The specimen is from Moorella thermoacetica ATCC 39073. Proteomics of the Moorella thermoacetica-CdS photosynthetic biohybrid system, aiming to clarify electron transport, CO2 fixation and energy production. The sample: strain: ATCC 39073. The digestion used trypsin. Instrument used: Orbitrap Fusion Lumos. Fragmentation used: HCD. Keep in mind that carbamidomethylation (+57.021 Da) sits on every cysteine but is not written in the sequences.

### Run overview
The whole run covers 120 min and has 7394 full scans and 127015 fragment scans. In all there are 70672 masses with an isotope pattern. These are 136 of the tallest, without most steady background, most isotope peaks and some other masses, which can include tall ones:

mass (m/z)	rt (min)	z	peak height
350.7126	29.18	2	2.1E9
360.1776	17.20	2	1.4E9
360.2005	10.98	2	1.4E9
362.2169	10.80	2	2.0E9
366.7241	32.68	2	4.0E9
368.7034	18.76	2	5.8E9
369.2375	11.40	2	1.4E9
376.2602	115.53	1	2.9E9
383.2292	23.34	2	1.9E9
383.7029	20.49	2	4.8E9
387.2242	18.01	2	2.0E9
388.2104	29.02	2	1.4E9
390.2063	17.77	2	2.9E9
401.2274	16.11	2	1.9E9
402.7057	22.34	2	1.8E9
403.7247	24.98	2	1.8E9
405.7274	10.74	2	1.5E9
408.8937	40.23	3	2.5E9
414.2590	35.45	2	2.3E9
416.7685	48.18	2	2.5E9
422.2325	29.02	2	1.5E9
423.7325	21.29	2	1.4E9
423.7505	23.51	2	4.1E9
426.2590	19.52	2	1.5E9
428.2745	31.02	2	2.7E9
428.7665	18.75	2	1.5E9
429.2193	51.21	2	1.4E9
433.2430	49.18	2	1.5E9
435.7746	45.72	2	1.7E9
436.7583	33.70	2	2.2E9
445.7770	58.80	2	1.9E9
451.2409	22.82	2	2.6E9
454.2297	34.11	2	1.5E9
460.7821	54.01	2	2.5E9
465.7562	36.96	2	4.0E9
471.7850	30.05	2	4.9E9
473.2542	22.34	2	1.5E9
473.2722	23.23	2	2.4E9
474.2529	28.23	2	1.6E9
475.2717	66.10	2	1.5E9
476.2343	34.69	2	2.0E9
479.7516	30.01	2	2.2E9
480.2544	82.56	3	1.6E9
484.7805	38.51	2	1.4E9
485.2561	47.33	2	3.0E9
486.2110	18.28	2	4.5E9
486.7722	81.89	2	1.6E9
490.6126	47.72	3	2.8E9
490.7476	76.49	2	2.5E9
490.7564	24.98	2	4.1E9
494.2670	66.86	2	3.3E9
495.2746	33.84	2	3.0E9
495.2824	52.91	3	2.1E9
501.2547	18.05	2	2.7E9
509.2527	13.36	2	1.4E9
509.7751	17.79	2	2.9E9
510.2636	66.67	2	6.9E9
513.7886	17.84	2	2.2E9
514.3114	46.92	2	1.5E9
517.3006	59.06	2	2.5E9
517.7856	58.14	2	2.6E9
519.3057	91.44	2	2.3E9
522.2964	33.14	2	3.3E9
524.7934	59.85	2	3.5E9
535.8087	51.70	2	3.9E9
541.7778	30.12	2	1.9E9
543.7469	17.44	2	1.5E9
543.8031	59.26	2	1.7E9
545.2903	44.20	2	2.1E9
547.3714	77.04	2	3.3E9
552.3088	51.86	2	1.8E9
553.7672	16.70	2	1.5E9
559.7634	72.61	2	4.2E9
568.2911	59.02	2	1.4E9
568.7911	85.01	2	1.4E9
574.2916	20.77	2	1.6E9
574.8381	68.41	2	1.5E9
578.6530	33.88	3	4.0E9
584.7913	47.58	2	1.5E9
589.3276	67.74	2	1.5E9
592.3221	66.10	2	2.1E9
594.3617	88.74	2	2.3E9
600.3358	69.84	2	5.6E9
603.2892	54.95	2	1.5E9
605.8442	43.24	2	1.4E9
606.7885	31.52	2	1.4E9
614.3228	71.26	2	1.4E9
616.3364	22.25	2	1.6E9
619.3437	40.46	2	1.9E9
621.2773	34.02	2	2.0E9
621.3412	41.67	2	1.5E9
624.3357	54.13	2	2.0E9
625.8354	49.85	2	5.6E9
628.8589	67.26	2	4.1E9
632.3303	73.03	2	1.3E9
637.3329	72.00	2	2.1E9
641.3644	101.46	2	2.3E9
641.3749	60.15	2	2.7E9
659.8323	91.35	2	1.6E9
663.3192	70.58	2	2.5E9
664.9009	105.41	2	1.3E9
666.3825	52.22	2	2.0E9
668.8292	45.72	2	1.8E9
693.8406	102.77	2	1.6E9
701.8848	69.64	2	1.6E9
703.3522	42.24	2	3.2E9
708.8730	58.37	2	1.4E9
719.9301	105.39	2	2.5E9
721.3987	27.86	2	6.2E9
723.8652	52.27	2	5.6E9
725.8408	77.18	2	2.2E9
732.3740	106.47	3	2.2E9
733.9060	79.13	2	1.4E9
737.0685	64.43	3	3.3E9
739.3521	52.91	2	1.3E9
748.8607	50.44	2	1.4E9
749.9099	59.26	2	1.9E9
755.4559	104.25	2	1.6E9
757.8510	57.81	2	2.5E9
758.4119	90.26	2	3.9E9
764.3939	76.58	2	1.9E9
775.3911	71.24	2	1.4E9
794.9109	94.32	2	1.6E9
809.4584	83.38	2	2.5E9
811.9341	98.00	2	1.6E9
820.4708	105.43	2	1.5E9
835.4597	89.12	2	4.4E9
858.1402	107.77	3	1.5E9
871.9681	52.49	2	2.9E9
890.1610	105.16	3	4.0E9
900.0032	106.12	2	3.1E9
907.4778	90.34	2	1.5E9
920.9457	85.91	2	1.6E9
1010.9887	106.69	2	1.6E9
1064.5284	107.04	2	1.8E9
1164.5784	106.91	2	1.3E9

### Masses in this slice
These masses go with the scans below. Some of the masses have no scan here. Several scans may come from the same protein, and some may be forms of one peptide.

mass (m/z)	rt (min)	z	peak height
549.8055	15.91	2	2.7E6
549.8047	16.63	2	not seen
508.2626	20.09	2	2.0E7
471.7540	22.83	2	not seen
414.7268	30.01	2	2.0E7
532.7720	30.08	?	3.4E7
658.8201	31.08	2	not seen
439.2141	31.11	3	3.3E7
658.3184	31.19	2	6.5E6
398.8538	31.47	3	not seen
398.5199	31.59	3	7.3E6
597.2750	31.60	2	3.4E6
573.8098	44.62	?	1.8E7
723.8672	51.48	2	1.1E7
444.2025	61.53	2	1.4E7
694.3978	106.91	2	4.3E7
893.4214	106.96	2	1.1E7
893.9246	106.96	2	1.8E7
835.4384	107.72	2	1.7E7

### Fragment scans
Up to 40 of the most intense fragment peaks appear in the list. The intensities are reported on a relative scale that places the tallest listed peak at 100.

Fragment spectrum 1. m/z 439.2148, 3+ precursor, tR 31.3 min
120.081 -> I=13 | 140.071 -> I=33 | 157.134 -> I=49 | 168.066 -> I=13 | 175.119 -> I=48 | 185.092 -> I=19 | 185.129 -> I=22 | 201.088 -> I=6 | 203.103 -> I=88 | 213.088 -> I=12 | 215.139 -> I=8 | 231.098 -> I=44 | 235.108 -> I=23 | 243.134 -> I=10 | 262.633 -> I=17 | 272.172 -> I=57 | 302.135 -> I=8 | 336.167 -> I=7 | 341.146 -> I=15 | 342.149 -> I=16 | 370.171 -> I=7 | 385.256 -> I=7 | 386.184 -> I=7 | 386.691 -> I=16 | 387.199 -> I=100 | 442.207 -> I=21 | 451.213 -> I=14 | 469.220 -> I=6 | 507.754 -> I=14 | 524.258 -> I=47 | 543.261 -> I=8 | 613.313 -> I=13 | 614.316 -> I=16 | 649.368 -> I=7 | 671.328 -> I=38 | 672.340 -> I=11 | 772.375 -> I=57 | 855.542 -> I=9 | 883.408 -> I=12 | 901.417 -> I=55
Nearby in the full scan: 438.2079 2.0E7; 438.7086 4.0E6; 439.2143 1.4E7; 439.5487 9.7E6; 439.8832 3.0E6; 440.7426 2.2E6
Peptide candidates:
1. TEALETFHPDR | almost certain
Protein: Signal recognition particle protein (ffh, Q2RJV8)
Peaks accounted for: 387.20: y3+, 203.10: a2+, 772.38: y6+, 901.42: y7+, 157.13: AL-CO internal, 175.12: y1+, 524.26: y4+, 231.10: b2+, 671.33: y5+, 185.13: AL internal, 442.21: y7-H2O++, 262.63: y4++, 386.69: y6++, 451.21: y7++, 507.75: y8++, 120.08: imm. F, 213.09: b2-H2O+, 883.41: y7-H2O+, 243.13: LE internal, 215.14: LE-CO internal, 302.14: b3+, 370.17: y3-NH3+, 386.18: TFH internal, 336.17: y5++, 201.09: EA internal

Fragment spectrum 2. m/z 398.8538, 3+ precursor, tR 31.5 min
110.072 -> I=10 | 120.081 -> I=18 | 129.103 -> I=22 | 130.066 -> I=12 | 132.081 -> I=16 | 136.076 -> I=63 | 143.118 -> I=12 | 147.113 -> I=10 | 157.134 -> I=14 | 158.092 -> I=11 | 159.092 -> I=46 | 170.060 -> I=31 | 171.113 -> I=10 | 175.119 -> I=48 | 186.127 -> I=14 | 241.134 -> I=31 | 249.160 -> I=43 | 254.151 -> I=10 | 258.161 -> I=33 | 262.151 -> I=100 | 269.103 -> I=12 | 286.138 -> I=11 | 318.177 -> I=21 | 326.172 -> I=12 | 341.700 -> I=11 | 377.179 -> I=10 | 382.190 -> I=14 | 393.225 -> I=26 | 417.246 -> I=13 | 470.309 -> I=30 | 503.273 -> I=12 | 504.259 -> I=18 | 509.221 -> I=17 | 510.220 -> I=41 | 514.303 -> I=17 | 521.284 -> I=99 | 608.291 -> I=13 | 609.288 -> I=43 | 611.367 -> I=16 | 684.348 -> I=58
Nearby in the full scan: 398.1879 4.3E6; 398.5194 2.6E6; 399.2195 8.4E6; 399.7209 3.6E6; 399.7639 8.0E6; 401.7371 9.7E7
Peptide candidates:
1. LMHMFSEGGGK picked at isotope +1 | about even
Protein: Signal recognition particle protein (ffh, Q2RJV8), if the peptide is right
Peaks accounted for: 129.10: y1-H2O+, 318.18: y4+, 120.08: imm. F, 382.19: b3+, 147.11: y1+, 110.07: imm. H

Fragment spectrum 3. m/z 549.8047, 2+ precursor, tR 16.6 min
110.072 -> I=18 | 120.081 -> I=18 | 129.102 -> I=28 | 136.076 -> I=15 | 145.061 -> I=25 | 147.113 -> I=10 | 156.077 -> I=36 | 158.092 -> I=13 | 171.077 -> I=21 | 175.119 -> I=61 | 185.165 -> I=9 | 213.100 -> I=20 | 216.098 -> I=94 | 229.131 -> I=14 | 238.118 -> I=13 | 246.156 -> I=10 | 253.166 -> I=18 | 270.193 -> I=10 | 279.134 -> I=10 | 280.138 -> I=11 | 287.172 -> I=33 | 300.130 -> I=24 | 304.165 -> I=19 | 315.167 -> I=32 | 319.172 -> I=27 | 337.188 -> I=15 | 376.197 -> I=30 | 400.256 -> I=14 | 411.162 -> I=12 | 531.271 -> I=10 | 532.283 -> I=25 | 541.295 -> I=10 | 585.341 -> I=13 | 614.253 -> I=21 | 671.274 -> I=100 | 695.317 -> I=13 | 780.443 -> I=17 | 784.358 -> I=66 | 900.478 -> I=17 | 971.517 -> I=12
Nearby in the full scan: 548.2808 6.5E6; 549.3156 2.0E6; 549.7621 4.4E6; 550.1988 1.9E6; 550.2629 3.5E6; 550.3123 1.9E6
Peptide candidates: none found

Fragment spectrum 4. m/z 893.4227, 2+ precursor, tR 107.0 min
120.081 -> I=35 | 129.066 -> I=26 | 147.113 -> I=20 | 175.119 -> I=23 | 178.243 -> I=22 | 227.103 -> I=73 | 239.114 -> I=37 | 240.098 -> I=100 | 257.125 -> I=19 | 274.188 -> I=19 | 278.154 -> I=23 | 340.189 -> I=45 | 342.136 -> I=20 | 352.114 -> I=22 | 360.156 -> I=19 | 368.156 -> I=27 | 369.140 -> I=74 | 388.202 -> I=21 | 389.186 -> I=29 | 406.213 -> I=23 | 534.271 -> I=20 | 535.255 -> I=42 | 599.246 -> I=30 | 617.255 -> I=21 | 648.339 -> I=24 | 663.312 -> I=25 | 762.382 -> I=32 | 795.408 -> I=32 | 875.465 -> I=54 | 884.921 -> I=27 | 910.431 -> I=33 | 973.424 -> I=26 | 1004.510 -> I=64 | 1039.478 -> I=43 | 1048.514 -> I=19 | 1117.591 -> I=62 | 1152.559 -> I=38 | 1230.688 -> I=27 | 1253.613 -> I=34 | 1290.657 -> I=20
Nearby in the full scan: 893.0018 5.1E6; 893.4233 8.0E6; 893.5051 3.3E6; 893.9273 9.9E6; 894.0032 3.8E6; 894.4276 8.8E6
Peptide candidates:
1. QQEFTLEDFLEQMK | almost certain
Protein: Signal recognition particle protein (ffh, Q2RJV8)
Peaks accounted for: 240.10: b2-NH3+, 369.14: b3-NH3+, 1039.48: y8+, 535.26: y4+, 1152.56: y9+, 239.11: b2-H2O+, 120.08: imm. F, 1253.61: y10+, 910.43: y7+, 795.41: y6+, 389.19: y3-NH3+, 368.16: b3-H2O+, 973.42: b8-H2O+, 648.34: y5+, 278.15: y2+, 406.21: y3+, 388.20: y3-H2O+, 617.26: b5-NH3+, 147.11: y1+, 257.13: b2+

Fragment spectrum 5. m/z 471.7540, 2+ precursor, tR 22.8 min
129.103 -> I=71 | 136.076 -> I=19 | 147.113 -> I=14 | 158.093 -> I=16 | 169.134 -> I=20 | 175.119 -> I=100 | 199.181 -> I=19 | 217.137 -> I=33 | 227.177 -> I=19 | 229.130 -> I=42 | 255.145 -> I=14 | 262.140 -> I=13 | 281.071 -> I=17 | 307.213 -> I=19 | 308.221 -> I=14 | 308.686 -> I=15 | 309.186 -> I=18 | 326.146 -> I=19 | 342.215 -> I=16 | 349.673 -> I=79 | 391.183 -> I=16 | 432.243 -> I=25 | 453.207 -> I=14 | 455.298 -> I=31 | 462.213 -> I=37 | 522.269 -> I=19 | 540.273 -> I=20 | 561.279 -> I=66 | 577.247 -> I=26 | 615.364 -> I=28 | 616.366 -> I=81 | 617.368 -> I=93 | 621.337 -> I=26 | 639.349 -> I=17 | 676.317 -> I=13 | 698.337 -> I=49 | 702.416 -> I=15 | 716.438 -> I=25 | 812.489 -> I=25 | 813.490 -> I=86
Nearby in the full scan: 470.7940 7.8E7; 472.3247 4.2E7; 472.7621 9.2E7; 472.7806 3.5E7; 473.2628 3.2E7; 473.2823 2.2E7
Peptide candidates: unidentified

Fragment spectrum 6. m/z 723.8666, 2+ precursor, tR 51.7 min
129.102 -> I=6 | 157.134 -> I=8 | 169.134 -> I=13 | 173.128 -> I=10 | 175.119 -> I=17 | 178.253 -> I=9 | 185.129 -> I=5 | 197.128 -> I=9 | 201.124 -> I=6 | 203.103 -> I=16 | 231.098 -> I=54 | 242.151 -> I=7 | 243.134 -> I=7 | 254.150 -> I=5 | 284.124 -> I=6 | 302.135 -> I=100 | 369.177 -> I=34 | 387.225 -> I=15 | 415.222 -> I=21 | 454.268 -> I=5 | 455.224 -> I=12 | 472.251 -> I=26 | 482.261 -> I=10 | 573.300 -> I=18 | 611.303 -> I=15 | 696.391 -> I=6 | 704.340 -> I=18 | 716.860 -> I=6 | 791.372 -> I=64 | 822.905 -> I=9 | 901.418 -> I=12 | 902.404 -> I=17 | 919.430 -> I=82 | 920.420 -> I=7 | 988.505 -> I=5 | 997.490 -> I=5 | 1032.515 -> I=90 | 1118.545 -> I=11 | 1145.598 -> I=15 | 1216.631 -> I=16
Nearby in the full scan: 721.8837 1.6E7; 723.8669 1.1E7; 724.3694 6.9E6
Peptide candidates:
1. TEAIIQSMTPAER | almost certain
Protein: Signal recognition particle protein (ffh, Q2RJV8)
Peaks accounted for: 302.14: b3+, 1032.52: y9+, 919.43: y8+, 791.37: y7+, 231.10: b2+, 472.25: y4+, 415.22: b4+, 704.34: y6+, 573.30: y5+, 902.40: y8-NH3+, 175.12: y1+, 1216.63: y11+, 203.10: a2+, 387.23: a4+, 1145.60: y10+, 455.22: y4-NH3+, 901.42: y8-H2O+, 157.13: AI-CO internal, 242.15: IQ internal, 284.12: b3-H2O+, 185.13: AI internal

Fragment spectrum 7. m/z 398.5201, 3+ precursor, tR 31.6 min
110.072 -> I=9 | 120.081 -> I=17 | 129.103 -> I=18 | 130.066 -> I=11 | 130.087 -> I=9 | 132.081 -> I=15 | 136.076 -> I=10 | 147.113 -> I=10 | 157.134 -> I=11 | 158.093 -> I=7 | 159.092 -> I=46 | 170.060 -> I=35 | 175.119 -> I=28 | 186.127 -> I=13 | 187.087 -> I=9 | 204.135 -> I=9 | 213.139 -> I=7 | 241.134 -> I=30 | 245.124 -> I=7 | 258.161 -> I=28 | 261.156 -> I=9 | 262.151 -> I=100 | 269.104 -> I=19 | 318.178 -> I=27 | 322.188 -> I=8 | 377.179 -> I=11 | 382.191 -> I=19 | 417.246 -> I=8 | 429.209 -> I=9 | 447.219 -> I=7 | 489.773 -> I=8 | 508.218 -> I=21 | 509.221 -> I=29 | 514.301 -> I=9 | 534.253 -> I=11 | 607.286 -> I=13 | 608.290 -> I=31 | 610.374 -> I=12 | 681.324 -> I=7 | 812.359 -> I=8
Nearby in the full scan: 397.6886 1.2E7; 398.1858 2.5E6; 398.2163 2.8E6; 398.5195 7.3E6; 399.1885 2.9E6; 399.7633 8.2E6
Peptide candidates:
1. LMHMFSEGGGK | almost certain
Protein: Signal recognition particle protein (ffh, Q2RJV8)
Peaks accounted for: 318.18: y4+, 382.19: b3+, 129.10: y1-H2O+, 120.08: imm. F, 534.25: y6+, 147.11: y1+, 429.21: y5-H2O+, 261.16: y3+, 110.07: imm. H, 204.14: y2+, 130.09: y1-NH3+, 812.36: y8+, 681.32: y7+, 447.22: y5+

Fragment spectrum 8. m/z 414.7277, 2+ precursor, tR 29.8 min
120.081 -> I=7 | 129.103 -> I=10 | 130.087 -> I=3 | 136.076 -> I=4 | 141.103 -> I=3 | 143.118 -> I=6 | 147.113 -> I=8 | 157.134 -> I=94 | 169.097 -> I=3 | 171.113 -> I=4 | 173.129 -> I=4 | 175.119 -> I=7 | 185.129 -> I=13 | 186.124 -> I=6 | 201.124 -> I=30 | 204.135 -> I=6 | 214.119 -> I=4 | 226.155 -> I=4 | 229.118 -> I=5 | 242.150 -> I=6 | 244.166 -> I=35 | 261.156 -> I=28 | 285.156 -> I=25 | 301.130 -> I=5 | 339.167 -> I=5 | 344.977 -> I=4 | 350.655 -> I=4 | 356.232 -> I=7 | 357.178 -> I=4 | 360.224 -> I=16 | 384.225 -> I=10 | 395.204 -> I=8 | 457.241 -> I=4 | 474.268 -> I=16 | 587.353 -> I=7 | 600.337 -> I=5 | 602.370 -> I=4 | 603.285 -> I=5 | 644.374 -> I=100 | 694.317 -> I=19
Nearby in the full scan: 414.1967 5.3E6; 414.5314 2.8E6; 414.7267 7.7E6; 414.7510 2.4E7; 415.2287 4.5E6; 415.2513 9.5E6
Peptide candidates:
1. DLQIDPK | almost certain
Protein: Signal recognition particle protein (ffh, Q2RJV8)
Peaks accounted for: 244.17: y2+, 201.12: a2+, 129.10: y1-H2O+, 147.11: y1+, 339.17: b3-H2O+, 600.34: y5+, 229.12: b2+, 226.16: y2-H2O+, 357.18: b3+, 130.09: y1-NH3+
Another precursor seems to contribute: AIGLNVGGK (2+, m/z 414.75): 185.13: b2+, 204.14: y2+, 242.15: b3+, 261.16: y3+, 360.22: y4+, 474.27: y5+, 587.35: y6+, 644.37: y7+

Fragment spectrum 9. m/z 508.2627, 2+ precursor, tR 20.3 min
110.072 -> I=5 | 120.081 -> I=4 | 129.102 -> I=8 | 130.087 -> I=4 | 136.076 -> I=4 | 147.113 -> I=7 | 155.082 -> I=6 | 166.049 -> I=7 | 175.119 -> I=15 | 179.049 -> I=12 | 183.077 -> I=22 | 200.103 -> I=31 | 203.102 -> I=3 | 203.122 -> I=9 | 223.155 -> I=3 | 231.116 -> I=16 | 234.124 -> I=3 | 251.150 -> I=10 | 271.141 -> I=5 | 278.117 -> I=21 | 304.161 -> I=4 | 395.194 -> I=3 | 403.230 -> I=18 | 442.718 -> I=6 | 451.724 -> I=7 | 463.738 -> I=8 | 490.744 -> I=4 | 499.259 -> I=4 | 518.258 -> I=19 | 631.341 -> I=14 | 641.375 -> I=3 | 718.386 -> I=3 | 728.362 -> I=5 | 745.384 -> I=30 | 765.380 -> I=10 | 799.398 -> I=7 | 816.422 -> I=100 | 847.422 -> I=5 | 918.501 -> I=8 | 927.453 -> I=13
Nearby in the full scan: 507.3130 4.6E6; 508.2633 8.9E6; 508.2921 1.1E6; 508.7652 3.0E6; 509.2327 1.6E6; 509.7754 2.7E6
Peptide candidates:
1. AQANLDVER | almost certain
Protein: Signal recognition particle protein (ffh, Q2RJV8)
Peaks accounted for: 816.42: y7+, 200.10: b2+, 745.38: y6+, 183.08: b2-NH3+, 518.26: y4+, 403.23: y3+, 175.12: y1+, 631.34: y5+, 927.45: y8-NH3+, 463.74: y8-H2O++, 799.40: y7-NH3+, 271.14: b3+, 728.36: y6-NH3+, 499.26: parent-H2O++, 304.16: y2+

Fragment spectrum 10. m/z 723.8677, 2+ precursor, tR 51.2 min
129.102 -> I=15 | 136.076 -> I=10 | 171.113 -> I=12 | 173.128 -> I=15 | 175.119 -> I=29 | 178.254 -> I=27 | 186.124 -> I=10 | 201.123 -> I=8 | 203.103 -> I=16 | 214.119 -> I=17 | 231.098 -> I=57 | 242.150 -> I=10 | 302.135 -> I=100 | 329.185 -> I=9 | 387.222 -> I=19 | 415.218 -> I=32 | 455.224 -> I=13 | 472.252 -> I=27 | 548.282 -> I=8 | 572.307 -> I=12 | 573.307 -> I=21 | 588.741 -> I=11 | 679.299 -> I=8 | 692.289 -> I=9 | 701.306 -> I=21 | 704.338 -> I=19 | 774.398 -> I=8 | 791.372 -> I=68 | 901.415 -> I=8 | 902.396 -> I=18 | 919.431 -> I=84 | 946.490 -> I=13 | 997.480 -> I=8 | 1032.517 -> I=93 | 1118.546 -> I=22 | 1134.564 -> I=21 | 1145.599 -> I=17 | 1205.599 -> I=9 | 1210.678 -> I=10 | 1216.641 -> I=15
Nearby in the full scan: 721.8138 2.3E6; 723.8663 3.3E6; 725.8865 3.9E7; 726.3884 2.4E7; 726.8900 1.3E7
Same precursor as scan 6 and at about the same time. The peaks in common include scan 6's y1+, y4+, y6+, y7+, y8+, y9+, y10+ and y11+.
Peptide candidates:
1. TEAIIQSMTPAER | almost certain
Protein: Signal recognition particle protein (ffh, Q2RJV8)
Peaks accounted for: 302.14: b3+, 1032.52: y9+, 919.43: y8+, 791.37: y7+, 231.10: b2+, 415.22: b4+, 175.12: y1+, 472.25: y4+, 704.34: y6+, 387.22: a4+, 902.40: y8-NH3+, 1145.60: y10+, 203.10: a2+, 1216.64: y11+, 455.22: y4-NH3+, 901.42: y8-H2O+
Another precursor seems to contribute: VAAATSSEELEALR (2+, m/z 723.88): 171.11: b2+, 242.15: b3+, 946.49: y8+, 1134.56: y10+, 1205.60: y11+

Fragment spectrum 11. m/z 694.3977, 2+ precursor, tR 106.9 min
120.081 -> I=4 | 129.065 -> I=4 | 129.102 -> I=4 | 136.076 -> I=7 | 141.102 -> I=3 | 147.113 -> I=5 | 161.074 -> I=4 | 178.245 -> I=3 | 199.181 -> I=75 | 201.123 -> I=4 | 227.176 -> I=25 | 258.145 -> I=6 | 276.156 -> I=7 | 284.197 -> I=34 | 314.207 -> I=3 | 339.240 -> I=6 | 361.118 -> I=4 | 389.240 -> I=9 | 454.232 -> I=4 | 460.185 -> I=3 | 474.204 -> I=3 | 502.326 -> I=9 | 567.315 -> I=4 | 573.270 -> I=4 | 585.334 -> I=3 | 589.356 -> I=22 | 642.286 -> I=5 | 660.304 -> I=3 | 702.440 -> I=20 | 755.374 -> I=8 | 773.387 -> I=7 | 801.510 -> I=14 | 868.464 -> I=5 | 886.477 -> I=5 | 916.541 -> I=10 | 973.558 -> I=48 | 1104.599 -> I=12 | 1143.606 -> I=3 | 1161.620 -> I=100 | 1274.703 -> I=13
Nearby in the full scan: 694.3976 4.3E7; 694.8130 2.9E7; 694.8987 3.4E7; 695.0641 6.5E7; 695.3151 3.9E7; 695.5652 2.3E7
Peptide candidates:
1. ILGMGDVLSLIEK | almost certain
Protein: Signal recognition particle protein (ffh, Q2RJV8)
Peaks accounted for: 1161.62: y11+, 199.18: a2+, 973.56: y9+, 284.20: b3+, 227.18: b2+, 589.36: y5+, 702.44: y6+, 801.51: y7+, 1274.70: y12+, 1104.60: y10+, 916.54: y8+, 502.33: y4+, 389.24: y3+, 276.16: y2+, 258.15: y2-H2O+, 868.46: b9-H2O+, 147.11: y1+, 886.48: b9+, 129.10: y1-H2O+, 361.12: GMGD internal, 201.12: LS internal, 1143.61: y11-H2O+, 314.21: LSL internal

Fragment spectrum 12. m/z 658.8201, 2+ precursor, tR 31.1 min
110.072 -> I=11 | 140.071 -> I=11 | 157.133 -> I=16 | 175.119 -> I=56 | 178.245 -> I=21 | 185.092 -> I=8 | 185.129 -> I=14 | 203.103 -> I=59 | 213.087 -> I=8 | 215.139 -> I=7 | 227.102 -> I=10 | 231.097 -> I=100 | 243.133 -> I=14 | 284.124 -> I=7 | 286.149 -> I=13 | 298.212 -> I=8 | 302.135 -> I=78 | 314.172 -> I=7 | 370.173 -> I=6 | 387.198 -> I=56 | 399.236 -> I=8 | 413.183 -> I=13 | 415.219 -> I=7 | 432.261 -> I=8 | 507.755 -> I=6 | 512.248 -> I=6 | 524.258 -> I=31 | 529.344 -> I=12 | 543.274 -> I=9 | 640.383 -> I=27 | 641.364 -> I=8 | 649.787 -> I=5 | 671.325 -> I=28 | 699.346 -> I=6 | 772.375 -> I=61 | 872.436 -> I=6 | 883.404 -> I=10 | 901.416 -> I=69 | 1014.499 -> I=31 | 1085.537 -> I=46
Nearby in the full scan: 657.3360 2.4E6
Peptide candidates:
1. TEALETFHPDR picked at isotope +1 | almost certain
Protein: Signal recognition particle protein (ffh, Q2RJV8)
Peaks accounted for: 231.10: b2+, 302.14: b3+, 901.42: y7+, 772.38: y6+, 203.10: a2+, 175.12: y1+, 387.20: y3+, 1085.54: y9+, 524.26: y4+, 1014.50: y8+, 671.33: y5+, 157.13: AL-CO internal, 243.13: LE internal, 185.13: AL internal, 110.07: imm. H, 883.40: y7-H2O+, 543.27: y9++, 213.09: b2-H2O+, 415.22: b4+, 314.17: EAL internal, 215.14: LE-CO internal, 284.12: b3-H2O+, 370.17: y3-NH3+, 507.76: y8++

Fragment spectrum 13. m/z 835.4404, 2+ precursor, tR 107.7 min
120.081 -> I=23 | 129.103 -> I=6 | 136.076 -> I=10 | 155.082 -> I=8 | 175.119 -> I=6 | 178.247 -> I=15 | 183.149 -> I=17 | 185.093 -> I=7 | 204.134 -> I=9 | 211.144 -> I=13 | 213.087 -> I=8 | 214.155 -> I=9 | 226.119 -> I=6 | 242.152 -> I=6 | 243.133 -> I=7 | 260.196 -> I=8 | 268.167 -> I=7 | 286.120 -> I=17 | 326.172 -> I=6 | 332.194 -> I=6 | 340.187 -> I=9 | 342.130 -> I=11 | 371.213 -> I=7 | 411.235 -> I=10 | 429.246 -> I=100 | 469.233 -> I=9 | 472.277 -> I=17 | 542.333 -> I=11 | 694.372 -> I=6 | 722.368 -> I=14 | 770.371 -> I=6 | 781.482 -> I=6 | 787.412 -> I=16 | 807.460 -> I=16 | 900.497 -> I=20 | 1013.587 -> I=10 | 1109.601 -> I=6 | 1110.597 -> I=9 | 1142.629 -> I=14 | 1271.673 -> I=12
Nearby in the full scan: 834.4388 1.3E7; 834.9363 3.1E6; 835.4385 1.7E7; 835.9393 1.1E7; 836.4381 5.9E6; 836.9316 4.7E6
Peptide candidates:
1. MGPLEEILNMLPGAGK | almost certain
Protein: Signal recognition particle protein (ffh, Q2RJV8)
Peaks accounted for: 429.25: y5+, 900.50: y9+, 183.15: PL-CO internal, 286.12: b3+, 787.41: y8+, 1142.63: y11+, 211.14: PL internal, 1271.67: y12+, 542.33: y6+, 1013.59: y10+, 204.13: y2+, 469.23: PLEE internal, 340.19: PLE internal, 155.08: GP internal, 268.17: GPL internal, 243.13: LE internal, 226.12: PGA internal, 129.10: y1-H2O+, 332.19: y4+, 770.37: b7+

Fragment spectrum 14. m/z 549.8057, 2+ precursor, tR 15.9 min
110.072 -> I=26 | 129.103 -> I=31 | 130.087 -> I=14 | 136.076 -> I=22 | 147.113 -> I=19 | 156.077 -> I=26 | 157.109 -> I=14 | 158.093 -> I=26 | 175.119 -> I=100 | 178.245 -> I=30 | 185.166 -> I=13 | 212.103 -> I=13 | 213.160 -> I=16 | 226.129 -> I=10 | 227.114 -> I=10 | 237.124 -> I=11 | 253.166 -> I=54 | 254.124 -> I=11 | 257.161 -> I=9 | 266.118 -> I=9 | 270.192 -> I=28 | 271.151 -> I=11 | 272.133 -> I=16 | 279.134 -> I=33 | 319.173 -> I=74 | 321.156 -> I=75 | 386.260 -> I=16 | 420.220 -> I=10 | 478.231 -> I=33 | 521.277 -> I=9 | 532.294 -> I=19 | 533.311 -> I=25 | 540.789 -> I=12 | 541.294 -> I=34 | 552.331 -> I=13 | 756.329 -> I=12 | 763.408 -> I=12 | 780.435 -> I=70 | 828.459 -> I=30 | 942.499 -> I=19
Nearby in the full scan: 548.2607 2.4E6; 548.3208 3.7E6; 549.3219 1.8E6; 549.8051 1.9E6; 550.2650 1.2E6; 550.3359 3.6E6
Peptide candidates:
1. RNPAIIN(+0.98)GSR | almost certain
Protein: Signal recognition particle protein (ffh, Q2RJV8)
Peaks accounted for: 175.12: y1+, 319.17: y3+, 780.44: b7+, 541.29: parent-NH3++, 828.46: y8+, 158.09: y1-NH3+, 942.50: y9+, 157.11: y1-H2O+, 552.33: b5+, 212.10: NP internal, 763.41: b7-NH3+, 254.12: b2-NH3+, 271.15: b2+

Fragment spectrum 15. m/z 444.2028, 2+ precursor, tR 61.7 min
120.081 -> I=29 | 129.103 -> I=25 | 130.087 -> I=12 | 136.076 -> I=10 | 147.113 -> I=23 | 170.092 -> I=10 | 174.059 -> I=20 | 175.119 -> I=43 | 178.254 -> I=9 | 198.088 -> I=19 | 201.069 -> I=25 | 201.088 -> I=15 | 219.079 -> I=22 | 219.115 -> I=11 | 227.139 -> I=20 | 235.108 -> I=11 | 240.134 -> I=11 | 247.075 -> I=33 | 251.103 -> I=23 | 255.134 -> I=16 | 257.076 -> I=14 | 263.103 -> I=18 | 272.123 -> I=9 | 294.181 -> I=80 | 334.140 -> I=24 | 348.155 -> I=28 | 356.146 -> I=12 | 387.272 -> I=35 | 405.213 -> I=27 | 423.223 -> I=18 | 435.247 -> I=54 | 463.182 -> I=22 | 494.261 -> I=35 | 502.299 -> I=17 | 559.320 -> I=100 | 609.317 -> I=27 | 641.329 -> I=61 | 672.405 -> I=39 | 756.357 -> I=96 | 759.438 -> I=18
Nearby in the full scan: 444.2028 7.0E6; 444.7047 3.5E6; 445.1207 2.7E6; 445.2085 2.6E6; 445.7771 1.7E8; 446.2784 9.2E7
Peptide candidates:
1. MDFAEFK | almost certain
Protein: protein-glutamate O-methyltransferase (Moth_0801, Q2RKC0)
Peaks accounted for: 756.36: y6+, 294.18: y2+, 641.33: y5+, 494.26: y4+, 247.08: b2+, 120.08: imm. F, 348.16: FAE internal, 405.21: y3-H2O+, 129.10: y1-H2O+, 334.14: DFA internal, 147.11: y1+, 219.08: a2+, 463.18: DFAE internal, 423.22: y3+, 130.09: y1-NH3+

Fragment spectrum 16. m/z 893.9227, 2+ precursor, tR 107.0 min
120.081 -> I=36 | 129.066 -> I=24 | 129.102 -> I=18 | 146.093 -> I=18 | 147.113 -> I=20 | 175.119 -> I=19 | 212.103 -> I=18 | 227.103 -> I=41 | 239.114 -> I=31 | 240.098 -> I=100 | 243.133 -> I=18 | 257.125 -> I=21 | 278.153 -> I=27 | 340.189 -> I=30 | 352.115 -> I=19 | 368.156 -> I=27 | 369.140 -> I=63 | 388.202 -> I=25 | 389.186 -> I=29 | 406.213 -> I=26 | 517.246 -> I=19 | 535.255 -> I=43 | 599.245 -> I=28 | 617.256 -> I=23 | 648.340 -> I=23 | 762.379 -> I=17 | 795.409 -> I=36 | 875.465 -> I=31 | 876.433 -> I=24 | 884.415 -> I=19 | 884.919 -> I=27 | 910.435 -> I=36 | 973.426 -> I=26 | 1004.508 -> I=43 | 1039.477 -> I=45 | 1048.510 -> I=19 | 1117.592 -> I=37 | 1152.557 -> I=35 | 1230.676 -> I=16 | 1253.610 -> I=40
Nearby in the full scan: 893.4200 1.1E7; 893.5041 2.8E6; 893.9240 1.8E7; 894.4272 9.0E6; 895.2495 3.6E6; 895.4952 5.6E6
Peptide candidates:
1. QQEFTLEDFLEQMK picked at isotope +1 | almost certain
Protein: Signal recognition particle protein (ffh, Q2RJV8)
Peaks accounted for: 240.10: b2-NH3+, 369.14: b3-NH3+, 1039.48: y8+, 535.26: y4+, 1253.61: y10+, 910.44: y7+, 795.41: y6+, 120.08: imm. F, 1152.56: y9+, 239.11: b2-H2O+, 389.19: y3-NH3+, 884.92: parent-H2O++ isotope, 368.16: b3-H2O+, 278.15: y2+, 973.43: b8-H2O+, 406.21: y3+, 388.20: y3-H2O+, 617.26: b5-NH3+, 648.34: y5+, 257.13: b2+, 147.11: y1+, 884.42: parent-H2O++, 517.25: y4-H2O+, 129.10: y1-H2O+, 243.13: LE internal

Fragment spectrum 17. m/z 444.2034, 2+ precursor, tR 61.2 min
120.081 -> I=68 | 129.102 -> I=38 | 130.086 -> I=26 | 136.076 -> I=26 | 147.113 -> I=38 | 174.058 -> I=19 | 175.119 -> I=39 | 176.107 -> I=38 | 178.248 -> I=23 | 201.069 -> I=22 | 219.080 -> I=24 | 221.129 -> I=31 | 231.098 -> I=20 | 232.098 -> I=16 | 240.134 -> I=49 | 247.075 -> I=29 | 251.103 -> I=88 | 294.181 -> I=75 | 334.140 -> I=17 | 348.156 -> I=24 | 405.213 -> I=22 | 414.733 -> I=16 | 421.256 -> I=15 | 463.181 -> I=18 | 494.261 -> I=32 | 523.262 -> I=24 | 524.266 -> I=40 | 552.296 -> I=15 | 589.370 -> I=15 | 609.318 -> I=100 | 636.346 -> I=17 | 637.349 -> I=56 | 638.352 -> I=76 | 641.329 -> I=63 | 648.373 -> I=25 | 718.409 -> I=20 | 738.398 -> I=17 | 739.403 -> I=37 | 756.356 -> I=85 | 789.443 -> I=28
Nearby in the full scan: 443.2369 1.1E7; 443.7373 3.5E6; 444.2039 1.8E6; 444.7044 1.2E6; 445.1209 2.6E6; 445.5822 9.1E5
Same precursor as scan 15. Recurring here: that scan's b2+, y1+, y2+, y4+, y5+ and y6+.
Peptide candidates:
1. MDFAEFK | almost certain
Protein: protein-glutamate O-methyltransferase (Moth_0801, Q2RKC0)
Peaks accounted for: 756.36: y6+, 294.18: y2+, 120.08: imm. F, 641.33: y5+, 129.10: y1-H2O+, 147.11: y1+, 494.26: y4+, 247.08: b2+, 130.09: y1-NH3+, 348.16: FAE internal, 219.08: a2+, 405.21: y3-H2O+, 463.18: DFAE internal, 334.14: DFA internal

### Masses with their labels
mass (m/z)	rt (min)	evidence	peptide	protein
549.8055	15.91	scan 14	RNPAIIN(+0.98)GSR	ffh
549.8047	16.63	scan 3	unlabelled	-
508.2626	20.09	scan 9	AQANLDVER	ffh
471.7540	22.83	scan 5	unlabelled	-
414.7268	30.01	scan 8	DLQIDPK	ffh
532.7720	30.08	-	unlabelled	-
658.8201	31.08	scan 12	TEALETFHPDR picked at isotope +1	ffh
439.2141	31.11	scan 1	TEALETFHPDR	ffh
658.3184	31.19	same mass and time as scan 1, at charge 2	TEALETFHPDR	ffh
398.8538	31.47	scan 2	LMHMFSEGGGK picked at isotope +1 (only a guess)	ffh, if the peptide is right
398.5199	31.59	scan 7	LMHMFSEGGGK	ffh
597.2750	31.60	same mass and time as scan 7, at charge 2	LMHMFSEGGGK	ffh
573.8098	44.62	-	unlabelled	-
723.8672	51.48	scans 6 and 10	TEAIIQSMTPAER	ffh
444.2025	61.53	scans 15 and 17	MDFAEFK	protein-glutamate O-methyltransferase (Q2RKC0)
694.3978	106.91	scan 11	ILGMGDVLSLIEK	ffh
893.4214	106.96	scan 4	QQEFTLEDFLEQMK	ffh
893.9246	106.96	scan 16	QQEFTLEDFLEQMK picked at isotope +1	ffh
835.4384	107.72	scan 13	MGPLEEILNMLPGAGK	ffh

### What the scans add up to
- Scans 1, 4, 6, 7, 8, 9, 10, 11, 12, 13, 14 and 16: 9 peptides of Signal recognition particle protein (ffh, Q2RJV8). These scans cover residues 280-290, 295-316, 326-339, 344-359, 365-371, 376-398 and 426-436 of its 447 residues. Scan 2 may belong here too.